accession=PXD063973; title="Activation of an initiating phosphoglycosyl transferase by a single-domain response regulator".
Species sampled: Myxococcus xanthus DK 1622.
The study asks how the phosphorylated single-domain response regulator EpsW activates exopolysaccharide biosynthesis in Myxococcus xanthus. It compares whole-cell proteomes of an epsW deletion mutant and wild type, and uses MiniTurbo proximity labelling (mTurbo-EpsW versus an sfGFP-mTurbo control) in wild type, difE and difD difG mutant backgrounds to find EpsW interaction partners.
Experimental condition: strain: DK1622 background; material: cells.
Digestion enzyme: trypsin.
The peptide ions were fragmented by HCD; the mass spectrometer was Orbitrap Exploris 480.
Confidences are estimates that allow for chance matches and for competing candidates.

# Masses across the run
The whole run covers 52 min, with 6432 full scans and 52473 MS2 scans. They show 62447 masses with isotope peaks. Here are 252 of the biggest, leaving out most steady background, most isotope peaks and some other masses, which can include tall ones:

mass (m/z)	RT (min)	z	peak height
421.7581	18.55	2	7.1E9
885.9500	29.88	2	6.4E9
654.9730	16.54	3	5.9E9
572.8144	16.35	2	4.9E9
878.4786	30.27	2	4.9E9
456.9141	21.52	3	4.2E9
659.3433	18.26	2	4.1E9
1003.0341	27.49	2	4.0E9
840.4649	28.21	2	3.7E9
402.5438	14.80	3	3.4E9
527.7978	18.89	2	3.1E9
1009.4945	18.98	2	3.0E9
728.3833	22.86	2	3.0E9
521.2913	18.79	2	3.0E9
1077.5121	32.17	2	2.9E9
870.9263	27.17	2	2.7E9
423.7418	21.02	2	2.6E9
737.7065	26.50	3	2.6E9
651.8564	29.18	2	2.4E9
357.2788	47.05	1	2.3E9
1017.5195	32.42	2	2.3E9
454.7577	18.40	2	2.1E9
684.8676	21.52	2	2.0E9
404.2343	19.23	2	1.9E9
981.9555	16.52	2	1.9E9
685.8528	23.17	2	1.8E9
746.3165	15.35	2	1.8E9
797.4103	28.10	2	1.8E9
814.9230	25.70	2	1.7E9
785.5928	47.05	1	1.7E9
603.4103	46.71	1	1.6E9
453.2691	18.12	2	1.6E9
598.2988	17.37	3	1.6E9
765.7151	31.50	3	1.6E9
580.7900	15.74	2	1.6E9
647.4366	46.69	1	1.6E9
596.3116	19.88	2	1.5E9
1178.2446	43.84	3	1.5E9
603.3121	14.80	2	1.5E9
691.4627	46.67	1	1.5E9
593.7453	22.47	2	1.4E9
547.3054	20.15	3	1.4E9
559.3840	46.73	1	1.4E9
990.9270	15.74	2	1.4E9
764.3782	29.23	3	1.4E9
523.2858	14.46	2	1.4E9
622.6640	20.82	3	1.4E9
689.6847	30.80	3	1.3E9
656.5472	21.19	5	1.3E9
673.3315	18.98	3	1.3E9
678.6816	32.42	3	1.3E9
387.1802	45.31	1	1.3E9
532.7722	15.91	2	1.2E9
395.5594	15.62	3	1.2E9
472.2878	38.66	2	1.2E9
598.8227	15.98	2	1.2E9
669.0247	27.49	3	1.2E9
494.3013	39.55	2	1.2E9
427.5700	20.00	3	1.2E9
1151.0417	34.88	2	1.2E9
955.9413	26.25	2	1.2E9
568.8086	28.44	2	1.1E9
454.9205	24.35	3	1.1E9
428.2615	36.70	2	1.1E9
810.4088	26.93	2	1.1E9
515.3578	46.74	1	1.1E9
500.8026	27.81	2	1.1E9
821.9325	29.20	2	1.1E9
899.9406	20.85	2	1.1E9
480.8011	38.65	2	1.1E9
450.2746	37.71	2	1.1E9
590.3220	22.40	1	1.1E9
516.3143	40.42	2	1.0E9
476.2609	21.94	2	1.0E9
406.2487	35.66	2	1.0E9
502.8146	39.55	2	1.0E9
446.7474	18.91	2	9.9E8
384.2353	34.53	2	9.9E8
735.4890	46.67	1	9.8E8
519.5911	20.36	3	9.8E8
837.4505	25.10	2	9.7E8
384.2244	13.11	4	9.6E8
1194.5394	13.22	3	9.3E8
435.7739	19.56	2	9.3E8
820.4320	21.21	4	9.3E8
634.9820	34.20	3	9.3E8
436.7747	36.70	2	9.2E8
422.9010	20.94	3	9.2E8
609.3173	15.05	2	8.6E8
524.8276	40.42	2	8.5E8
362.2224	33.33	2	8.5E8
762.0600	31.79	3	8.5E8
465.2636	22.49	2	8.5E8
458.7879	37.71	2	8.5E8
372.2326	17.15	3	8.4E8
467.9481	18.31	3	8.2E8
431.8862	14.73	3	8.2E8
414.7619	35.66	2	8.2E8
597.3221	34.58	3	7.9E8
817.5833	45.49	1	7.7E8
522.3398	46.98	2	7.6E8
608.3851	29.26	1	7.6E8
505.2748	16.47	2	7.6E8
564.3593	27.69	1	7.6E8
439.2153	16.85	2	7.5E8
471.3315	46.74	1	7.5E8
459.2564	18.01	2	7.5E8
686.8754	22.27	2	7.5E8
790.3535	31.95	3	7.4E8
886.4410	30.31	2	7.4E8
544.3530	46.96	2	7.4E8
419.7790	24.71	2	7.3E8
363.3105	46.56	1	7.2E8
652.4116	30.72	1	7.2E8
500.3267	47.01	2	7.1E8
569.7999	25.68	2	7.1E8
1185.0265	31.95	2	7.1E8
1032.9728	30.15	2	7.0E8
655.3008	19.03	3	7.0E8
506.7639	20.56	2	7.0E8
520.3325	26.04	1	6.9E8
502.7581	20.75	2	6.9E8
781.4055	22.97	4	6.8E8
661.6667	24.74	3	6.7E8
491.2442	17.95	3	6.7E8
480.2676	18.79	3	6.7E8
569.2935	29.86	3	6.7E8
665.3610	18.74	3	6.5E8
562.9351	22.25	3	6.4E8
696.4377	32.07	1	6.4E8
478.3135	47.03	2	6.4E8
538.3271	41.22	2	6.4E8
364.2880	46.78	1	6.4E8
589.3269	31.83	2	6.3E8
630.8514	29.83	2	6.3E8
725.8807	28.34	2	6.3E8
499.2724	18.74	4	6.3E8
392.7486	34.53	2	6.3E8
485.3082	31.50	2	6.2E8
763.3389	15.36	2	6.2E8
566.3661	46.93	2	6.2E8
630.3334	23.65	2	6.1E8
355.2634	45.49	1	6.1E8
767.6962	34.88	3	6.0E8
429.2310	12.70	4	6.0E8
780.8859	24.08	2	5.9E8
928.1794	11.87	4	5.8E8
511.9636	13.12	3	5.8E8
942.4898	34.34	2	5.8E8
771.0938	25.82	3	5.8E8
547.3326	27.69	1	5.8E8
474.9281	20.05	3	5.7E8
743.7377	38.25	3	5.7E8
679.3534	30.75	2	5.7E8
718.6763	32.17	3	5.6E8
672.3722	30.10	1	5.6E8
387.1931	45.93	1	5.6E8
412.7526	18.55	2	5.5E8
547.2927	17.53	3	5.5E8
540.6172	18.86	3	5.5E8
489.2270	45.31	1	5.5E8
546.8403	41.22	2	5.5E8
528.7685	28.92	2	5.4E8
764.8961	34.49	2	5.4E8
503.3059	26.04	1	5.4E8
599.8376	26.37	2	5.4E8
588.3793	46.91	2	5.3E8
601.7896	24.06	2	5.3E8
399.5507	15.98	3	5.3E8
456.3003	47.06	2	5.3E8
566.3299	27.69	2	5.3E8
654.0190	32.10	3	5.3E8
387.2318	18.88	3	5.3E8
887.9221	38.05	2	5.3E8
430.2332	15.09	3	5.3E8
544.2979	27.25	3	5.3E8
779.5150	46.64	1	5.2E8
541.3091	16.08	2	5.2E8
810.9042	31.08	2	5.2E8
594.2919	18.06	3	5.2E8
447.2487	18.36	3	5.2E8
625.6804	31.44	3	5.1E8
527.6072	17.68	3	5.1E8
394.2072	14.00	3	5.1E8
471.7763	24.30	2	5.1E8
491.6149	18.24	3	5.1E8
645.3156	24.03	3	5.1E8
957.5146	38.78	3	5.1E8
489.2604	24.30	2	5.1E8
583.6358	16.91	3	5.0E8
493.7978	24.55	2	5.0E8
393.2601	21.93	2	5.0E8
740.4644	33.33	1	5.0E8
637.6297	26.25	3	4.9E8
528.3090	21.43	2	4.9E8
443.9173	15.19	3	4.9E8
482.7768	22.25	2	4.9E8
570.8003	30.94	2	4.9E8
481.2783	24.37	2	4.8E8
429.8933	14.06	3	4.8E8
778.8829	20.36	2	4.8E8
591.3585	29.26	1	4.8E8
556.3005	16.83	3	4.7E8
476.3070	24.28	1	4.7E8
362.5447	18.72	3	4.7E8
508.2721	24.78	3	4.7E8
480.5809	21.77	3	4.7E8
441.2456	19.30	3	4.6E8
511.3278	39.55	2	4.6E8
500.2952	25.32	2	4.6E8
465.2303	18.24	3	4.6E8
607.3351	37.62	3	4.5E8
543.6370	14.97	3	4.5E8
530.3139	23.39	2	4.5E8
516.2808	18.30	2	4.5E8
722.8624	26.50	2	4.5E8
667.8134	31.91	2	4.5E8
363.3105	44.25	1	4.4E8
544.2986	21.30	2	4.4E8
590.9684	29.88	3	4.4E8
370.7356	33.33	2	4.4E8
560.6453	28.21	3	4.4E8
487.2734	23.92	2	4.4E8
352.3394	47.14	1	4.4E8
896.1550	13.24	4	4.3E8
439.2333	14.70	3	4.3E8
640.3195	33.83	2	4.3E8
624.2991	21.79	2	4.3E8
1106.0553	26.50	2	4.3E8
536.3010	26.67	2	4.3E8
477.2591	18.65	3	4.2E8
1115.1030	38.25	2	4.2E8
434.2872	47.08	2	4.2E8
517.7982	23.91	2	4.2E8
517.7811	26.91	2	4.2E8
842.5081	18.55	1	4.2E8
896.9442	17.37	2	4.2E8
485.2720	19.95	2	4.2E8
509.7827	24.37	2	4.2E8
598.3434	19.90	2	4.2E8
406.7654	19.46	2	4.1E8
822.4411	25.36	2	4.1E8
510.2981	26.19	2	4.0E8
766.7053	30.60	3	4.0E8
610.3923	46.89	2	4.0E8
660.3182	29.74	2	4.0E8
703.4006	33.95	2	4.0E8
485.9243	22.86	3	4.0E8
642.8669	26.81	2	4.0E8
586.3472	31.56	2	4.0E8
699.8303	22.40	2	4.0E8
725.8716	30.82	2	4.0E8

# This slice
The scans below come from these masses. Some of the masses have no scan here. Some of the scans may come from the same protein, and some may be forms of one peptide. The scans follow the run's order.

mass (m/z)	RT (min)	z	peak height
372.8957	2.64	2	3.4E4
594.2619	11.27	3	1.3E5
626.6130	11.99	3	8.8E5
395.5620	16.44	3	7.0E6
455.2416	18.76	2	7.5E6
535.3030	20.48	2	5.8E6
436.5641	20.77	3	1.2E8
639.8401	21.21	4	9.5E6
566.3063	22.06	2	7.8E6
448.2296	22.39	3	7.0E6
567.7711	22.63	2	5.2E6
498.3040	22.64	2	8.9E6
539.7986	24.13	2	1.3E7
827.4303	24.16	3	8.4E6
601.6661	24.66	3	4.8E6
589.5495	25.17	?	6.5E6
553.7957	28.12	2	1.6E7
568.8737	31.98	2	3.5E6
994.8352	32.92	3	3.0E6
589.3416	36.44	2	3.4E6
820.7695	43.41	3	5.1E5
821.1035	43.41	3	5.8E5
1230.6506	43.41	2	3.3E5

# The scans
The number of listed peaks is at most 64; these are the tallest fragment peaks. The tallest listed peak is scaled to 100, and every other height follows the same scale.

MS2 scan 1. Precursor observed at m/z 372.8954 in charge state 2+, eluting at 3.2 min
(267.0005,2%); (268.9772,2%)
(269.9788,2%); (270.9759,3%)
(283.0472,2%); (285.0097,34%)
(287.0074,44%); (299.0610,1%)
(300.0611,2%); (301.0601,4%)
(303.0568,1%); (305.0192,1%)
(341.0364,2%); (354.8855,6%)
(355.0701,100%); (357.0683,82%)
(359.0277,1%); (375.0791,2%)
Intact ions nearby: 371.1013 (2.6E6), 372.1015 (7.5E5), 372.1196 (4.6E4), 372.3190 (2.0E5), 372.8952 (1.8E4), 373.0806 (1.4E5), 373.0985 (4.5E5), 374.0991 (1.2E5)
Matches: unknown

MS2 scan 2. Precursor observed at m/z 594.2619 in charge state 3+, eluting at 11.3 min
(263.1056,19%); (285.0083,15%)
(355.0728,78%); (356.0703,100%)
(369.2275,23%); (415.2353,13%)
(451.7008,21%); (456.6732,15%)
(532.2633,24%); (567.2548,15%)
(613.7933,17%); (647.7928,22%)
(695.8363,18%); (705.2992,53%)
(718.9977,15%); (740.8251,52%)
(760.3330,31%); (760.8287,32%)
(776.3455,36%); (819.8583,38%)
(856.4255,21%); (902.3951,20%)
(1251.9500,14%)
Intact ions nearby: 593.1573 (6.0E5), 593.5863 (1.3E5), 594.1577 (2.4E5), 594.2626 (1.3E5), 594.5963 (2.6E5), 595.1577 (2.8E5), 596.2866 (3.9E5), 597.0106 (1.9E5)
Matches:
1. AASAADDADHVDDSAPPR: 90%
Ions assigned: 369.23 [y3], 856.43 [y8], 647.79 [y12^2], 705.30 [y13^2], 740.83 [y14^2], 776.35 [y15^2], 819.86 [y16^2]

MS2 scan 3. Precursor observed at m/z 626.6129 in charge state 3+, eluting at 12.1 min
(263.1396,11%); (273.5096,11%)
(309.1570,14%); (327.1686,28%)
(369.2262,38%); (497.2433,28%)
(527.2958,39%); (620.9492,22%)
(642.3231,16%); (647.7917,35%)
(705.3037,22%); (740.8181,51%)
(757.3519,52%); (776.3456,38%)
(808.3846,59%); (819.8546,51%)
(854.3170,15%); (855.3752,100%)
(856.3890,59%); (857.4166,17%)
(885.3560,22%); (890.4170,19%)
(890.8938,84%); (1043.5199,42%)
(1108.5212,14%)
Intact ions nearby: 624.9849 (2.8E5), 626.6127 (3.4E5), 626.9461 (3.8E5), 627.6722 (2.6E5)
Against scan 2, this peptide measures about 97.05 Da heavier. The peaks in common include scan 2's y3, y12^2, y13^2, y14^2, y15^2 and y16^2.
Matches:
1. PAASAADDADHVDDSAPPR: 99%
Ions assigned: 369.23 [y3], 527.30 [y5], 642.32 [y6], 757.35 [y7], 497.24 [y9^2], 647.79 [y12^2], 705.30 [y13^2], 740.82 [y14^2], 776.35 [y15^2], 819.85 [y16^2], 855.38 [y17^2], 890.89 [y18^2], 327.17 [b4], 885.36 [b10], 309.16 [b4-H2O]

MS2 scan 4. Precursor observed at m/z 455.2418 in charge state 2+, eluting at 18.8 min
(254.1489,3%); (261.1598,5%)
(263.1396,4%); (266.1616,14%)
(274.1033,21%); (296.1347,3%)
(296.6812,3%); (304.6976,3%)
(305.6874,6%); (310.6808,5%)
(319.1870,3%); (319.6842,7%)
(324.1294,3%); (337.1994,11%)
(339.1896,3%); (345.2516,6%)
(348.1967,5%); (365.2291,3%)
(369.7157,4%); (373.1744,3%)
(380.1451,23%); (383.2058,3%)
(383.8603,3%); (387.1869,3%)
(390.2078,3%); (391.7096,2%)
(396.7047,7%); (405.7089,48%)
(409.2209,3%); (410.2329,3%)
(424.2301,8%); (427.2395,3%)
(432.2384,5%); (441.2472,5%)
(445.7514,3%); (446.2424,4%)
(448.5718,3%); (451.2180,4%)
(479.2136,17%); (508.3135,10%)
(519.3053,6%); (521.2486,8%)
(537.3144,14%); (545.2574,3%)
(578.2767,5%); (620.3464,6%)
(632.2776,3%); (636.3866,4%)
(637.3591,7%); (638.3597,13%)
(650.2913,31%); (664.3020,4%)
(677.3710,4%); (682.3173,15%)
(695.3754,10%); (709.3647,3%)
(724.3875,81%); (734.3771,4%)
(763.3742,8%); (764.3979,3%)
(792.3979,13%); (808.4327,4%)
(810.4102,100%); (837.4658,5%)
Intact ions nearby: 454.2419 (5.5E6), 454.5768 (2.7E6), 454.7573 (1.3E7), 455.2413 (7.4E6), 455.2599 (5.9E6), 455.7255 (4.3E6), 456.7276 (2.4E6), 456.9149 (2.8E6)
Matches: no peptide assigned
Some peaks fit a peptide that may have been co-isolated: ALSEYVVK, charge 2, m/z 454.76; its peaks: 345.25 [y3], 508.31 [y4], 637.36 [y5], 724.39 [y6], 837.47 [y7]

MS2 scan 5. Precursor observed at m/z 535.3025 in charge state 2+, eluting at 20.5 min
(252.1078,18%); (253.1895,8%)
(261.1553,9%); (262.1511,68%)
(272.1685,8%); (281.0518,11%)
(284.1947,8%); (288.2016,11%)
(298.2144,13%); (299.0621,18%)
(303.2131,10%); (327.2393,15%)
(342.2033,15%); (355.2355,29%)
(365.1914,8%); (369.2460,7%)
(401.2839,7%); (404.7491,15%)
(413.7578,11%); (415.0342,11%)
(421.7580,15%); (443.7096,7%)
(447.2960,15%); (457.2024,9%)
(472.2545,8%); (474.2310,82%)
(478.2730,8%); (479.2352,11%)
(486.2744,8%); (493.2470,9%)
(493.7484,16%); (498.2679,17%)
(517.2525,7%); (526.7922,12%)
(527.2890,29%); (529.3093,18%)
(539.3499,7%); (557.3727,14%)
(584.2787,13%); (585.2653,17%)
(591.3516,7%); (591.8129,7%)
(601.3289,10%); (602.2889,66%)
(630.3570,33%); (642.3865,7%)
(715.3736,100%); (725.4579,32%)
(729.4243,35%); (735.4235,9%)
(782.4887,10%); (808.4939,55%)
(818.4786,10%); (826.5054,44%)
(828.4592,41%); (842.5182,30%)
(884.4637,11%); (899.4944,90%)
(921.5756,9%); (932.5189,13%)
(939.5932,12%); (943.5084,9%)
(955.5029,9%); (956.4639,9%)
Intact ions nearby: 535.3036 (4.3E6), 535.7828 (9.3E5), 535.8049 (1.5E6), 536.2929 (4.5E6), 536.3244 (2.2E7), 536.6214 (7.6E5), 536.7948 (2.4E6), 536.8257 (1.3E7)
Matches:
1. AVALLQPDSR: 99%
Ions assigned: 262.15 [y2], 474.23 [y4], 602.29 [y5], 715.37 [y6], 828.46 [y7], 899.49 [y8], 355.24 [b4], 457.20 [y4-NH3], 584.28 [y5-H2O], 585.27 [y5-NH3], 327.24 [a4], 526.79 [precursor-NH3^2], 284.19 [int VAL], 298.21 [int ALL]

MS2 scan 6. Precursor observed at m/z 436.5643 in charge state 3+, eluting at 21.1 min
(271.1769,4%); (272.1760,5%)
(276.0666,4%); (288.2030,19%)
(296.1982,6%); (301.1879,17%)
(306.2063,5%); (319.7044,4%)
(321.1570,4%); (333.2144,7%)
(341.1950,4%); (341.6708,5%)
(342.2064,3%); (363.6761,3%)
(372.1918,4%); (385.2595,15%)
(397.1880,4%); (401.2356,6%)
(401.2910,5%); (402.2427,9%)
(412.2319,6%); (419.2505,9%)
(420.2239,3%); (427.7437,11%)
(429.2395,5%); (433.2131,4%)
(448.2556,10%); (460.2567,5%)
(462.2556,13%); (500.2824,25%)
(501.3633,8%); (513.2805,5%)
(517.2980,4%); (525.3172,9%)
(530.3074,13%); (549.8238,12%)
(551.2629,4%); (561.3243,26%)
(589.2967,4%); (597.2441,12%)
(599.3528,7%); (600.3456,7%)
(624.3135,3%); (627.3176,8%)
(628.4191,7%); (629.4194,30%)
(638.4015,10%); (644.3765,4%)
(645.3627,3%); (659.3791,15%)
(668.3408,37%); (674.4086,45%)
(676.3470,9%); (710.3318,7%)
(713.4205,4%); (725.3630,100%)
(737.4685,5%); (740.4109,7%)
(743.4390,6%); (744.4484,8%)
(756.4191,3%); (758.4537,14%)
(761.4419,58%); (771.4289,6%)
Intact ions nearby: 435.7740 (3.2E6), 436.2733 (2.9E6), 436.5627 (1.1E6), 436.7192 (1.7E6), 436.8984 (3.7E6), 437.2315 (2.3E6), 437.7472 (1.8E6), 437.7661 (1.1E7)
Matches: no confident match

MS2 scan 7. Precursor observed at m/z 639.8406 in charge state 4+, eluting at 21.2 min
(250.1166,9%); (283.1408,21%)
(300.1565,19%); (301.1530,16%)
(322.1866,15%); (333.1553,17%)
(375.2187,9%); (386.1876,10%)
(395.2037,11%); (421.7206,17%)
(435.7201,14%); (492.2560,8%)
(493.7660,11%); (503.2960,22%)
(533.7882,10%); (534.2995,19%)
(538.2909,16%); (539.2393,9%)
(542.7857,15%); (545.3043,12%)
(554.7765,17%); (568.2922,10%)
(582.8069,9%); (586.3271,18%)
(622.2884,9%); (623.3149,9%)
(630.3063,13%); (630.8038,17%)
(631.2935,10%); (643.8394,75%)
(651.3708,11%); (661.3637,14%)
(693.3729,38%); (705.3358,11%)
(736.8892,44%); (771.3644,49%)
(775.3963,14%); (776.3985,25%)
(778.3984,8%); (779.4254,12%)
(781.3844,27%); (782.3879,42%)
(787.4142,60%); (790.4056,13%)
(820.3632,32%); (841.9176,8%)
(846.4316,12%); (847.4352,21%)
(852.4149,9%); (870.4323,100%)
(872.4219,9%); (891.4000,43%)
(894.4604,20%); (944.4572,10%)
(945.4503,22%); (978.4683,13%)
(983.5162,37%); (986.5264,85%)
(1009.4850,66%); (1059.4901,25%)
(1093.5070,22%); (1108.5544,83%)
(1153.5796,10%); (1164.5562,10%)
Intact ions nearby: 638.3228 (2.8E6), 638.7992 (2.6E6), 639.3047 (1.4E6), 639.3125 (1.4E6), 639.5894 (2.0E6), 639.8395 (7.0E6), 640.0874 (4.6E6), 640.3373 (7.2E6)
Matches:
1. AGLREEDVITSVN(+0.98)GKPVESAGGLTR: 90%
Ions assigned: 503.30 [y5], 661.36 [y7], 790.41 [y8], 986.53 [y10], 493.77 [y10^2], 586.33 [y12^2], 643.84 [y13^2], 693.37 [y14^2], 736.89 [y15^2], 787.41 [y16^2], 771.36 [b7], 386.19 [b7^2], 870.43 [b8], 435.72 [b8^2], 983.52 [b9], 542.79 [b10^2], 852.41 [b8-H2O], 1153.58 [b11-H2O], 301.15 [int N(+0.98)GK]

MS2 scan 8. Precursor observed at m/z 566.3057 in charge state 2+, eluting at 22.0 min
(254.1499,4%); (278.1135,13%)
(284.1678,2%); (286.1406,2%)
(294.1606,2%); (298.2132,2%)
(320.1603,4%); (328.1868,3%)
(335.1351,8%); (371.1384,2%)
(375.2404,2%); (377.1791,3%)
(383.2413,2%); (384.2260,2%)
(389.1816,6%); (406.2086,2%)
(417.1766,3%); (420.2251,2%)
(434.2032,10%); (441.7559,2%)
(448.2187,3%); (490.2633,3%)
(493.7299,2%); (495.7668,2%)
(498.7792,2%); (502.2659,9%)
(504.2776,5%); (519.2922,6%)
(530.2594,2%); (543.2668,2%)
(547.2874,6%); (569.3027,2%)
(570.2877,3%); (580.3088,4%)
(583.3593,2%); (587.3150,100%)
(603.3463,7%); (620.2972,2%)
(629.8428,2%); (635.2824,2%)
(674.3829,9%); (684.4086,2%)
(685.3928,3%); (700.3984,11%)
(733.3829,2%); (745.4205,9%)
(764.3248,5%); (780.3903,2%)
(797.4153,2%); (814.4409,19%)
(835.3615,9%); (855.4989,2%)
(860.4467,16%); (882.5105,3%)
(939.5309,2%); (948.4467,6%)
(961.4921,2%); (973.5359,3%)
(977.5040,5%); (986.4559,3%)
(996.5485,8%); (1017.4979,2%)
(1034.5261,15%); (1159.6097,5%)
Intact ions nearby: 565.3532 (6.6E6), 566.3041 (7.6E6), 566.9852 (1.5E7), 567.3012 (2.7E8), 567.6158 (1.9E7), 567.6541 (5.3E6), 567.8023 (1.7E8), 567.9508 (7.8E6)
Matches:
1. GTIDAAVESIR: 90%
Ions assigned: 504.28 [y4], 603.35 [y5], 674.38 [y6], 745.42 [y7], 860.45 [y8], 973.54 [y9], 254.15 [b3-H2O]

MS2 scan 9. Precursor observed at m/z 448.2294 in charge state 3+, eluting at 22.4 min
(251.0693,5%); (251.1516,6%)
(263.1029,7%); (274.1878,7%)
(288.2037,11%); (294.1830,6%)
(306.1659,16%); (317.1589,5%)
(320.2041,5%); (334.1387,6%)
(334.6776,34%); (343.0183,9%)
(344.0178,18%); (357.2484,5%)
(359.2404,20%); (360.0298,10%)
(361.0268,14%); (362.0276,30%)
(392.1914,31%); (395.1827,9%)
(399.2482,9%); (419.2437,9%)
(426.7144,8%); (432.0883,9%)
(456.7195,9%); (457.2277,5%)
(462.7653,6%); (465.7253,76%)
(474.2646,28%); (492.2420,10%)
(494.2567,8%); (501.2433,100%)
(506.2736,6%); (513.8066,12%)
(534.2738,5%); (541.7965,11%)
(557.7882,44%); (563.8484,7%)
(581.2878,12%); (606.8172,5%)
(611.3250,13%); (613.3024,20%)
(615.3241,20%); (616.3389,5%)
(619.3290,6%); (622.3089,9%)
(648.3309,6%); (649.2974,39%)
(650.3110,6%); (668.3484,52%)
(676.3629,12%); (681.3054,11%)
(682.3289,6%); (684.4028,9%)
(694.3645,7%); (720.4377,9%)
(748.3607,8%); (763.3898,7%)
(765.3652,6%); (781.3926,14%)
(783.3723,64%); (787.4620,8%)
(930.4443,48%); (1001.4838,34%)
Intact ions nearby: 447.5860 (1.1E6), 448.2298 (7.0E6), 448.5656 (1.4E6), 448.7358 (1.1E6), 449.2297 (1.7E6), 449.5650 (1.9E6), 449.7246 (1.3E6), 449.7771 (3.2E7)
Matches:
1. VEIAFDGHDALR: 99%
Ions assigned: 288.20 [y2], 359.24 [y3], 474.26 [y4], 611.33 [y5], 306.17 [y5^2], 668.35 [y6], 334.68 [y6^2], 783.37 [y7], 392.19 [y7^2], 930.44 [y8], 465.73 [y8^2], 1001.48 [y9], 501.24 [y9^2], 557.79 [y10^2], 622.31 [y11^2], 765.37 [y7-H2O], 456.72 [y8-H2O^2], 492.24 [y9-H2O^2], 613.30 [y11-H2O^2], 263.10 [int FD], 334.14 [int AFD]

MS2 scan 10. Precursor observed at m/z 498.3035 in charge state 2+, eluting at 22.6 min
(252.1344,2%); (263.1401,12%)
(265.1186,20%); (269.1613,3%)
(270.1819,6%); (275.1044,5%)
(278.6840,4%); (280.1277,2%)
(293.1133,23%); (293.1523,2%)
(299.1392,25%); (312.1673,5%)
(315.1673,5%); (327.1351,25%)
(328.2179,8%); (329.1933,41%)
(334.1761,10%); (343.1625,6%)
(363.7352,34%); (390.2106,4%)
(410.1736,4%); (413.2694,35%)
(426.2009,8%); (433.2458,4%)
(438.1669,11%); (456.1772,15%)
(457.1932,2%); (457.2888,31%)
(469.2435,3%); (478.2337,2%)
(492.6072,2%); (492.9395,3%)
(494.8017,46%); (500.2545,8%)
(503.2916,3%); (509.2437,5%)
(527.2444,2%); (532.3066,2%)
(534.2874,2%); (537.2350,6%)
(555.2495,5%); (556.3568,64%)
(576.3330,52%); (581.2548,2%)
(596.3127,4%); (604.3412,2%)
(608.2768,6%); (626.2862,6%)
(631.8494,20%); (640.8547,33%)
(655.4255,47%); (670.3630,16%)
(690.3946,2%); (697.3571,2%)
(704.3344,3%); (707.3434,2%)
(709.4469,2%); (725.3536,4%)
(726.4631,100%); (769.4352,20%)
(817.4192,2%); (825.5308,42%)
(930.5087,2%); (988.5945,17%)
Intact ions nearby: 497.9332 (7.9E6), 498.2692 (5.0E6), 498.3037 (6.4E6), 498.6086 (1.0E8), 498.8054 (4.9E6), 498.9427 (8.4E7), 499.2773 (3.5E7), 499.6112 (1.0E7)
Matches:
1. LIVGLGNPGR: 90%
Ions assigned: 329.19 [y3], 500.25 [y5], 670.36 [y7], 769.44 [y8], 312.17 [y3-NH3], 596.31 [y6-NH3], 433.25 [y9-NH3^2]
Probably mixed in: GGVEYYVAVVKPGR, charge 3, m/z 498.61; its peaks: 343.16 [b4], 457.29 [y4], 556.36 [y5], 655.43 [y6], 726.46 [y7], 825.53 [y8], 988.59 [y9]

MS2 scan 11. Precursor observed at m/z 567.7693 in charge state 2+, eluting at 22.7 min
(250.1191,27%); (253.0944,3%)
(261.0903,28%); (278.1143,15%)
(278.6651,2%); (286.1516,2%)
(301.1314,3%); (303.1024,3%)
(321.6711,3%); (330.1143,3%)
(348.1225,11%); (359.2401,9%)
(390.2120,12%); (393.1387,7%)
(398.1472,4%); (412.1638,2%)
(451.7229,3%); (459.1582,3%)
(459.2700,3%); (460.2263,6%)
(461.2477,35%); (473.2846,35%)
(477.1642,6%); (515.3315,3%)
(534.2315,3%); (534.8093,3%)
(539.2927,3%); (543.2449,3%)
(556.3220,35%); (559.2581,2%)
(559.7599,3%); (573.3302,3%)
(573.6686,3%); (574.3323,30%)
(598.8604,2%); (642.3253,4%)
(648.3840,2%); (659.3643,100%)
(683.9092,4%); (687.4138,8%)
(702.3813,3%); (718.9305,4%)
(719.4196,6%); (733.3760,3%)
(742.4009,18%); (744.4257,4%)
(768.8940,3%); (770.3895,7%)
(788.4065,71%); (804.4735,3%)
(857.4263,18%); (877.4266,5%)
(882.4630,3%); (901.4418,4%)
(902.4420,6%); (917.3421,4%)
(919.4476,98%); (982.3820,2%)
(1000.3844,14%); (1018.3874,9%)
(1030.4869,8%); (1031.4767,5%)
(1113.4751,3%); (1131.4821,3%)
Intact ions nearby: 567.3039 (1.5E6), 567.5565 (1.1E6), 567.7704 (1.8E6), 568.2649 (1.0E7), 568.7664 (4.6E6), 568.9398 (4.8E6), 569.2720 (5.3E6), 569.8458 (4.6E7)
Matches:
1. NYDWPGNIR: 99%
Ions assigned: 459.27 [y4], 556.32 [y5], 278.67 [y5^2], 742.40 [y6], 857.43 [y7], 278.11 [b2], 393.14 [b3], 539.29 [y5-NH3], 261.09 [b2-NH3], 250.12 [a2], 559.26 [precursor-NH3^2], 559.76 [precursor-NH3^2 13C]

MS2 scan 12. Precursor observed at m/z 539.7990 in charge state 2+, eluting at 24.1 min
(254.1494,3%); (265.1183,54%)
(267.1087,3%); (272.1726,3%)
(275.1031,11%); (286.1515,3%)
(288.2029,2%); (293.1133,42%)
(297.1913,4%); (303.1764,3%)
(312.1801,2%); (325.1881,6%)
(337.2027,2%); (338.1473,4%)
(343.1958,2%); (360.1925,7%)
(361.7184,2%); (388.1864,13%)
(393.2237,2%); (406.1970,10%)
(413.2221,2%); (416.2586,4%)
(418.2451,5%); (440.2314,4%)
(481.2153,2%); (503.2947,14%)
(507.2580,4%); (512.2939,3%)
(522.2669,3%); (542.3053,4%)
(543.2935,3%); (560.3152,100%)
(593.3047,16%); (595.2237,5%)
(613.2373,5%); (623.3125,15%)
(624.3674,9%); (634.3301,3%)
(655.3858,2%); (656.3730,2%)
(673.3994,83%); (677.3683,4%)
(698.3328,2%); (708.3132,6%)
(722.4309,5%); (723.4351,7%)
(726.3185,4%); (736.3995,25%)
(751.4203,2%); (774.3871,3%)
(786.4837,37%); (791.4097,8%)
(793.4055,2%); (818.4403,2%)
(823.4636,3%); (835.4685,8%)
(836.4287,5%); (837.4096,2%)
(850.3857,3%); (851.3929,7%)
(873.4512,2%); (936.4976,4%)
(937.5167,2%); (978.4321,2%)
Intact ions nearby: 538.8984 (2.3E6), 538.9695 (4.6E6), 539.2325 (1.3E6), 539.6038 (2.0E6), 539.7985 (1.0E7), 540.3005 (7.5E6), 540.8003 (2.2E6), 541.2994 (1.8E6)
Matches:
1. EYILGSLQR: 99%
Ions assigned: 303.18 [y2], 416.26 [y3], 503.29 [y4], 560.32 [y5], 673.40 [y6], 337.20 [y6^2], 786.48 [y7], 293.11 [b2], 406.20 [b3], 286.15 [y2-NH3], 542.31 [y5-H2O], 543.29 [y5-NH3], 655.39 [y6-H2O], 656.37 [y6-NH3], 275.10 [b2-H2O], 388.19 [b3-H2O], 265.12 [a2]
Probably mixed in: EHAMGSIVNGLC(+57.02)LSK, charge 3, m/z 539.27; its peaks: 267.11 [b2], 338.15 [b3], 507.26 [y4], 613.24 [b6], 677.37 [y6], 791.41 [y7]

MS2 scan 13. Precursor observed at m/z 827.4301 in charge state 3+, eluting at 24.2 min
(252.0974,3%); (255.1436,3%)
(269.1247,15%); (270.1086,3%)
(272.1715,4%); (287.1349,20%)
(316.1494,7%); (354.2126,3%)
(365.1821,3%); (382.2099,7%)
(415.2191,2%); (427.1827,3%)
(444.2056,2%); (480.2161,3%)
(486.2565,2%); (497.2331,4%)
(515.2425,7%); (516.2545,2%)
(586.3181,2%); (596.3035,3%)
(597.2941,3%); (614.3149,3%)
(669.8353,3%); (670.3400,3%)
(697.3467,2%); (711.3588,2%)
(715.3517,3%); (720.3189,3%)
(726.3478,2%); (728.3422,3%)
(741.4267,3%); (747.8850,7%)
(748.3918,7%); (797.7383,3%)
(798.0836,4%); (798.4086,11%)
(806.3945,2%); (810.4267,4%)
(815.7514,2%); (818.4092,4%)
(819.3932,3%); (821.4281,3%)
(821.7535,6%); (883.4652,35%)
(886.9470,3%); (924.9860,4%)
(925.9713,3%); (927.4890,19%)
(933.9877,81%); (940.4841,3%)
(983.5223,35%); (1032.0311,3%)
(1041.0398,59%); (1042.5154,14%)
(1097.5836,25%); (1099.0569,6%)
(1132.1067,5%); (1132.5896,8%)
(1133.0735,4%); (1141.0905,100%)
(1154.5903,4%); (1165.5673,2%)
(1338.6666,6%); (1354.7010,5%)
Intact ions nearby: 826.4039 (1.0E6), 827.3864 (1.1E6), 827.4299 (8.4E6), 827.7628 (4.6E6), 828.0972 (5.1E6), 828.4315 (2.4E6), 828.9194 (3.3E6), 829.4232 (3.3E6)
Matches:
1. AQSLDVTLGTRPAQN(+0.98)GEQEVLPR: 99%
Ions assigned: 272.17 [y2], 741.43 [y6], 927.49 [y8], 1042.52 [y9], 1338.67 [y12], 669.84 [y12^2], 747.89 [y13^2], 798.41 [y14^2], 883.47 [y16^2], 933.99 [y17^2], 983.52 [y18^2], 1041.04 [y19^2], 1097.58 [y20^2], 1141.09 [y21^2], 287.13 [b3], 515.24 [b5], 614.31 [b6], 255.14 [y2-NH3], 818.41 [y15-NH3^2], 924.99 [y17-H2O^2], 1032.03 [y19-H2O^2], 1132.59 [y21-NH3^2], 269.12 [b3-H2O], 270.11 [b3-NH3], 382.21 [b4-H2O], 497.23 [b5-H2O], 596.30 [b6-H2O], 597.29 [b6-NH3], 697.35 [b7-H2O], 810.43 [b8-H2O], 586.32 [a6], 821.43 [precursor-H2O^3], 821.75 [precursor-NH3^3], 316.15 [int SLD], 415.22 [int SLDV], 444.21 [int QSLD], 670.34 [y12^2 13C], 748.39 [y13^2 13C]

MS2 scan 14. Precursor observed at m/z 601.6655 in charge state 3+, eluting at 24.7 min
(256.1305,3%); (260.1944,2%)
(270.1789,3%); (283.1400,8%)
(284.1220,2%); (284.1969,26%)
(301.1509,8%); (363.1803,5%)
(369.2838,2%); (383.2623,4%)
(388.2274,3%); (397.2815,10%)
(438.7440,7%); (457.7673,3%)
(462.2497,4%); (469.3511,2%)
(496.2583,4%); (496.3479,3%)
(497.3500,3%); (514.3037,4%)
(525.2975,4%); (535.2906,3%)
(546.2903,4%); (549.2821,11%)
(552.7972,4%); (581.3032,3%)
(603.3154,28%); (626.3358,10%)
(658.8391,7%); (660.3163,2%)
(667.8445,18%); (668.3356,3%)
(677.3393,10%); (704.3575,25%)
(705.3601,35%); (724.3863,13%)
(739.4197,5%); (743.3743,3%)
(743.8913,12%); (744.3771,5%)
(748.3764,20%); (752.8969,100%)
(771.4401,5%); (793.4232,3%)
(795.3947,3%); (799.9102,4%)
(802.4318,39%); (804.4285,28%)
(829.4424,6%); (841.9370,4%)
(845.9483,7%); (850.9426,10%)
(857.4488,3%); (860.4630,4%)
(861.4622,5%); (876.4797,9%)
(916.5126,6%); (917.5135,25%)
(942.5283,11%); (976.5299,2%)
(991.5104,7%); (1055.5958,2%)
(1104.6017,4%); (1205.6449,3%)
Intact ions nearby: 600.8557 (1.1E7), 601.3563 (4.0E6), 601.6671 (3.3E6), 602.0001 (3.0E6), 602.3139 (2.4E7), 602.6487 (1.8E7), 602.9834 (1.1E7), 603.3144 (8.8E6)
Matches:
1. LKQLGSSDLIAQSVGMR: 90%
Ions assigned: 363.18 [y3], 462.25 [y4], 549.28 [y5], 677.34 [y6], 748.38 [y7], 861.46 [y8], 829.44 [b8], 942.53 [b9], 660.32 [y6-NH3]
Probably mixed in: NSVGLETLDHLTHNVR, charge 3, m/z 602.31; its peaks: 301.15 [b3], 388.23 [y3], 626.34 [y5], 739.42 [y6], 876.48 [y7], 991.51 [y8], 1205.64 [y10]

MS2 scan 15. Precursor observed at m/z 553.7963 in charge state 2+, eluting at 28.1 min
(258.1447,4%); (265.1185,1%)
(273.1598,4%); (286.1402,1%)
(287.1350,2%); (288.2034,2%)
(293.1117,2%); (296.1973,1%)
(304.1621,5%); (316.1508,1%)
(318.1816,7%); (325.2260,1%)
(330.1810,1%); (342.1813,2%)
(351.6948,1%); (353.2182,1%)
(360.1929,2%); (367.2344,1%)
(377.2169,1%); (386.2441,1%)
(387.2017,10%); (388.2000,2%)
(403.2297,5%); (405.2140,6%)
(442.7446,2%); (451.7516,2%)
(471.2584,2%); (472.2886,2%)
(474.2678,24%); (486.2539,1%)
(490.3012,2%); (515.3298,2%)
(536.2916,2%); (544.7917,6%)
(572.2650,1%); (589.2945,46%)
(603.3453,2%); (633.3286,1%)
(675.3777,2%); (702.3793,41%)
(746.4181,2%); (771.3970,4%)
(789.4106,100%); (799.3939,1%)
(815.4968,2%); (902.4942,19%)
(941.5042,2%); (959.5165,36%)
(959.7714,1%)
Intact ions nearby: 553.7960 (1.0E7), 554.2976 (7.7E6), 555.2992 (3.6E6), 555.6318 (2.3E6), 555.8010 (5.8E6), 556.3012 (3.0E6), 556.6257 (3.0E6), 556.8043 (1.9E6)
Matches:
1. FGLSLDAVER: 99%
Ions assigned: 304.16 [y2], 403.23 [y3], 474.27 [y4], 589.29 [y5], 702.38 [y6], 351.69 [y6^2], 789.41 [y7], 902.49 [y8], 451.75 [y8^2], 959.52 [y9], 318.18 [b3], 405.21 [b4], 633.33 [b6], 287.14 [y2-NH3], 572.27 [y5-NH3], 771.40 [y7-H2O], 442.74 [y8-H2O^2], 941.50 [y9-H2O], 471.26 [y9-H2O^2], 387.20 [b4-H2O], 377.22 [a4], 544.79 [precursor-H2O^2], 258.14 [int GLS], 286.14 [int DAV], 316.15 [int SLD]

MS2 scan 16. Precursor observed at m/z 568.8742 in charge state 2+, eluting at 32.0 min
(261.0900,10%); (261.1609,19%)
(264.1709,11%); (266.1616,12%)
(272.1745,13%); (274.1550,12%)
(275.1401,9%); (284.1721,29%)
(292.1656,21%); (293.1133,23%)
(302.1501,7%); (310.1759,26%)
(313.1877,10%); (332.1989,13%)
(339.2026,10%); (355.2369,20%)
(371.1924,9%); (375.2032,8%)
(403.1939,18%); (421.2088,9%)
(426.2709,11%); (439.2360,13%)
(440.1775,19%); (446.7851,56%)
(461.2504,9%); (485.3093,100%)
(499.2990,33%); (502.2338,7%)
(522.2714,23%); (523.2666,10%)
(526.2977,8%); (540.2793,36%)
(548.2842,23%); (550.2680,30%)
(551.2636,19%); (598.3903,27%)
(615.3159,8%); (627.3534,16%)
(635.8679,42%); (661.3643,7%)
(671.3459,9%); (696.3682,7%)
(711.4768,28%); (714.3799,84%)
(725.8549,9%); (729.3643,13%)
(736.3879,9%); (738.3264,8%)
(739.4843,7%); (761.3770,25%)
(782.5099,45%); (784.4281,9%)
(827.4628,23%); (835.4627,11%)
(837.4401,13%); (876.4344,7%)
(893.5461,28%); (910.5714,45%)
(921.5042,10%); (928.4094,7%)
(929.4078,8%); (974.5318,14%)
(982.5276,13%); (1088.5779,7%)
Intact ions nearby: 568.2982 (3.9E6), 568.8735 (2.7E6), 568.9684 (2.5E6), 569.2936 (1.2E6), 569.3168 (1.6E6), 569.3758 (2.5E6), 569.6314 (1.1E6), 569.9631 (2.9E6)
Matches:
1. LIQALLPQLK: 99%
Ions assigned: 485.31 [y4], 598.39 [y5], 711.48 [y6], 782.51 [y7], 910.57 [y8], 355.24 [b3], 426.27 [b4], 893.55 [y8-NH3], 313.19 [int IQA], 339.20 [int LPQ]
Probably mixed in: LQEMLNFISTEIHK, charge 3, m/z 568.30; its peaks: 284.17 [y2], 371.19 [b3], 502.23 [b4], 526.30 [y4], 615.32 [b5], 714.38 [y6], 729.36 [b6], 827.46 [y7], 974.53 [y8], 1088.58 [y9]

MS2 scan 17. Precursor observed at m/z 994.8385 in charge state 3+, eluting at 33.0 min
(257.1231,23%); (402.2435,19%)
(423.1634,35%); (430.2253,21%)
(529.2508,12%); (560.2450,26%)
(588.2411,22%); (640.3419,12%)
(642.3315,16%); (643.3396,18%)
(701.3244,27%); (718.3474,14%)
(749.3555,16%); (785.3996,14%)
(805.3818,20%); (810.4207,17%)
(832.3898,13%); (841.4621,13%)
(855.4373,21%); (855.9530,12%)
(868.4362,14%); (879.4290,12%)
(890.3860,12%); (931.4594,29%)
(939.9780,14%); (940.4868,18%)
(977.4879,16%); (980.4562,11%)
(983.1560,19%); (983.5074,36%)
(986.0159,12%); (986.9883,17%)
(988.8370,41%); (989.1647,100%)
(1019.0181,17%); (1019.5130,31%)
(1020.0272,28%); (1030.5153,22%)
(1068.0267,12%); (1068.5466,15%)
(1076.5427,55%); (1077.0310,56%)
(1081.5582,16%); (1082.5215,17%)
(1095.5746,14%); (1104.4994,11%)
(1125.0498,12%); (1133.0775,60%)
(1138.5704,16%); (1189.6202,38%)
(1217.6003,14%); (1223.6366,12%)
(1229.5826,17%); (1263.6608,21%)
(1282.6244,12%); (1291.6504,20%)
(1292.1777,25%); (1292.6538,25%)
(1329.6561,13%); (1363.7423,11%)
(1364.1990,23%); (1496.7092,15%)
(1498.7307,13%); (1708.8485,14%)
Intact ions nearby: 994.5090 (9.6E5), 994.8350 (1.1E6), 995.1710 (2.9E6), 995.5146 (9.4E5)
Matches:
1. QGAGSGFIIDASGIVLTNNHVVEDADQVR: 99%
Ions assigned: 402.24 [y3], 832.39 [y7], 931.46 [y8], 1030.52 [y9], 1496.71 [y13], 1708.85 [y15], 939.98 [y17^2], 983.51 [y18^2], 1019.02 [y19^2], 1076.54 [y20^2], 1133.08 [y21^2], 1189.62 [y22^2], 1291.65 [y24^2], 257.12 [b3], 718.35 [b8], 1068.03 [y20-NH3^2], 588.24 [b7-NH3], 701.32 [b8-NH3], 1282.62 [b26-NH3^2], 988.84 [precursor-H2O^3], 989.16 [precursor-NH3^3], 940.49 [y17^2 13C], 1019.51 [y19^2 13C]

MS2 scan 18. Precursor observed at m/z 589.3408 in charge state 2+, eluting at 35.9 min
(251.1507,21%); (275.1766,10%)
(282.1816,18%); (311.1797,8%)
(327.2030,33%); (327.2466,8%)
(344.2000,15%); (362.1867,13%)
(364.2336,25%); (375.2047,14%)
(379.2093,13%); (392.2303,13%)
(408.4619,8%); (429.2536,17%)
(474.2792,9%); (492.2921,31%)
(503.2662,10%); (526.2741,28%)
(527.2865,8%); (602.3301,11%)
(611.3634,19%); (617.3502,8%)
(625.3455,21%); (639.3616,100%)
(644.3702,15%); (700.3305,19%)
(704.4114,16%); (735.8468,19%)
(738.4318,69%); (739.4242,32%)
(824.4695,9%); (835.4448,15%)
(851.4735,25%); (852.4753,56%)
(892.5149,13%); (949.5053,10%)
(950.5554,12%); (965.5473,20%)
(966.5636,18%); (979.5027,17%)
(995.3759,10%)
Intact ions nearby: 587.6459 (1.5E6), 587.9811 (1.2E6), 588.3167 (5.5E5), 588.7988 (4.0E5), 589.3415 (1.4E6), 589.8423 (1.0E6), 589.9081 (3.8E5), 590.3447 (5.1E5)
Matches:
1. LNVFQIHLPP: 99%
Ions assigned: 704.41 [y6], 851.47 [y7], 950.56 [y8], 327.20 [b3], 474.28 [b4], 602.33 [b5], 852.48 [b7], 965.55 [b8], 344.20 [y6-NH3^2], 835.44 [b7-NH3], 364.23 [int IHL], 375.20 [int VFQ], 379.21 [int QIH], 492.29 [int QIHL]

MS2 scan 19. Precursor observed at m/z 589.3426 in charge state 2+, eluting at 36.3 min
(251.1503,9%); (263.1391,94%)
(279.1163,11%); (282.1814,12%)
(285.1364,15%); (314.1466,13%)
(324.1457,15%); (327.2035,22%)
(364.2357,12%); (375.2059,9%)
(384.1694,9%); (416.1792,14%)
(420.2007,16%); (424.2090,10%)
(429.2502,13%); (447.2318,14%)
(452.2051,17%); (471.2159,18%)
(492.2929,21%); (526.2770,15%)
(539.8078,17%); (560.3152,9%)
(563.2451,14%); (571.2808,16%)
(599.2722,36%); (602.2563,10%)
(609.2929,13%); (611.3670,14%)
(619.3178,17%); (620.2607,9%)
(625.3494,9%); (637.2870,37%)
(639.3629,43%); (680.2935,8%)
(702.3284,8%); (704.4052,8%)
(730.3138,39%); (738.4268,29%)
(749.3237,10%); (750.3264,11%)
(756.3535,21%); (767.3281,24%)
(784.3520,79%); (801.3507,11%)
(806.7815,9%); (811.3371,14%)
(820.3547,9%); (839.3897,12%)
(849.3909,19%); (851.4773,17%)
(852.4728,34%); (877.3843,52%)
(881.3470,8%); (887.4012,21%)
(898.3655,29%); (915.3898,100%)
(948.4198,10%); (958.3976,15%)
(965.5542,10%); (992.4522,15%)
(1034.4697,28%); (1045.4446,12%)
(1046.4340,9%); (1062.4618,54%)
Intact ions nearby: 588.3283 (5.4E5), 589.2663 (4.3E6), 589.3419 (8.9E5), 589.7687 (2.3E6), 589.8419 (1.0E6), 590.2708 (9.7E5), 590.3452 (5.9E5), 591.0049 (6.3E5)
Same precursor as scan 18 and at about the same time. The peaks in common include scan 18's b3, b7, b8, y6 and y7.
Matches:
1. LNVFQIHLPP: 55%
Ions assigned: 704.41 [y6], 851.48 [y7], 327.20 [b3], 852.47 [b7], 965.55 [b8]

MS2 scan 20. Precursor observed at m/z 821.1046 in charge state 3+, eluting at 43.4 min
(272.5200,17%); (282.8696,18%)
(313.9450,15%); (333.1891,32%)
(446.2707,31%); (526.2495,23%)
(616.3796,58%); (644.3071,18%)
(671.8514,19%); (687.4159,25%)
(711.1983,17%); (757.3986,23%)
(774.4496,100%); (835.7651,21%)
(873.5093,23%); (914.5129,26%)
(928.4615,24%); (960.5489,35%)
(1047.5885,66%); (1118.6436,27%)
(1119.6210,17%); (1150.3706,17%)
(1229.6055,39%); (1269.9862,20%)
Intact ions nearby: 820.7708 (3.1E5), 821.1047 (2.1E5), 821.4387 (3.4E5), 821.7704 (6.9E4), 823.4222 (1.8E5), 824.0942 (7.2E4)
Matches:
1. VGDAVMAIGNPFGLASSVSAGILSAR as its M+1 isotope: 90%
Ions assigned: 333.19 [y3], 446.27 [y4], 616.38 [y6], 687.42 [y7], 774.45 [y8], 873.51 [y9], 960.55 [y10], 1047.59 [y11], 644.31 [b7], 757.40 [b8], 928.46 [b10], 1229.61 [b13]

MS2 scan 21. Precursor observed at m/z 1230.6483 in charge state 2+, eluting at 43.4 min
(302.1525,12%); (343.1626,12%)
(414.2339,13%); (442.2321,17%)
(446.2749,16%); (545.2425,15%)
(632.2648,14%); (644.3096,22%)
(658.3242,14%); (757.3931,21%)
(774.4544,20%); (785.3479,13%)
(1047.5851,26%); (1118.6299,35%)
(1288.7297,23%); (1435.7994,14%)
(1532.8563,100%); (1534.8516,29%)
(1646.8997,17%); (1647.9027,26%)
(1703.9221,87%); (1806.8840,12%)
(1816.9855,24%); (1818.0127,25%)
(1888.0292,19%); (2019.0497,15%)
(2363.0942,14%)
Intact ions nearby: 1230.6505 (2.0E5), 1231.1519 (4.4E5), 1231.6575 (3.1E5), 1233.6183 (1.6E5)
Matches:
1. VGDAVMAIGNPFGLASSVSAGILSAR: 99%
Ions assigned: 446.27 [y4], 774.45 [y8], 1047.59 [y11], 1118.63 [y12], 1288.73 [y14], 1435.80 [y15], 1532.86 [y16], 1646.90 [y17], 1703.92 [y18], 1816.99 [y19], 1888.03 [y20], 2019.05 [y21], 343.16 [b4], 442.23 [b5], 644.31 [b7], 757.39 [b8], 414.23 [a5], 302.15 [int AVM], 1647.90 [y17 13C]

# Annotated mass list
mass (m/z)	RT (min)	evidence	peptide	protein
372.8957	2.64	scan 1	unassigned	-
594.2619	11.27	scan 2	AASAADDADHVDDSAPPR	Uncharacterized protein (Q1DG90)
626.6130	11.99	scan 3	PAASAADDADHVDDSAPPR	Uncharacterized protein (Q1DG90)
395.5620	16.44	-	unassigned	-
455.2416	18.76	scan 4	unassigned	-
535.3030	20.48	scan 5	AVALLQPDSR	Protease DO family protein (Q1DDS8)
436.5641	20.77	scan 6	unassigned	-
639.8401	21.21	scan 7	AGLREEDVITSVN(+0.98)GKPVESAGGLTR	Protease DO family protein (Q1DDS8)
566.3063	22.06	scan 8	GTIDAAVESIR	nla6
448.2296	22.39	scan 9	VEIAFDGHDALR	nla6
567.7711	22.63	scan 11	NYDWPGNIR	nla6
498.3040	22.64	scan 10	LIVGLGNPGR	pth
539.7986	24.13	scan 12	EYILGSLQR	nla6
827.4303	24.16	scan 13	AQSLDVTLGTRPAQN(+0.98)GEQEVLPR	Protease DO family protein (Q1DDS8)
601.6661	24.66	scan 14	LKQLGSSDLIAQSVGMR	nla6
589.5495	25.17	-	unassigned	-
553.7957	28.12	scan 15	FGLSLDAVER	nla6
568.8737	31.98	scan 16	LIQALLPQLK	Protease DO family protein (Q1DDS8)
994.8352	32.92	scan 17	QGAGSGFIIDASGIVLTNNHVVEDADQVR	Protease DO family protein (Q1DDS8)
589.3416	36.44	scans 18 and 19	LNVFQIHLPP	nla6
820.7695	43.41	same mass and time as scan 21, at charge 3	VGDAVMAIGNPFGLASSVSAGILSAR	Protease DO family protein (Q1DDS8)
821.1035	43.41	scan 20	VGDAVMAIGNPFGLASSVSAGILSAR as its M+1 isotope	Protease DO family protein (Q1DDS8)
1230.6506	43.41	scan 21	VGDAVMAIGNPFGLASSVSAGILSAR	Protease DO family protein (Q1DDS8)

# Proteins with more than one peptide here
- Scans 2 and 3: 2 peptides of Uncharacterized protein (MXAN_0050, Q1DG90). These scans cover residues 46-64 of its 294 residues.
- Scans 5, 7, 13, 16, 17, 20 and 21: 6 peptides of Protease DO family protein (MXAN_0934, Q1DDS8). These scans cover residues 127-155, 202-227, 284-293, 340-374 and 385-407 of its 500 residues.
- Scans 8, 9, 11, 12, 14, 15 and 18: 7 peptides of Sigma-54 dependent DNA-binding reponse regulator Nla6 (nla6, Q1D552). These scans cover residues 30-41, 85-95, 135-151, 304-313, 353-361 and 402-420 of its 484 residues. Scan 19 may belong here too.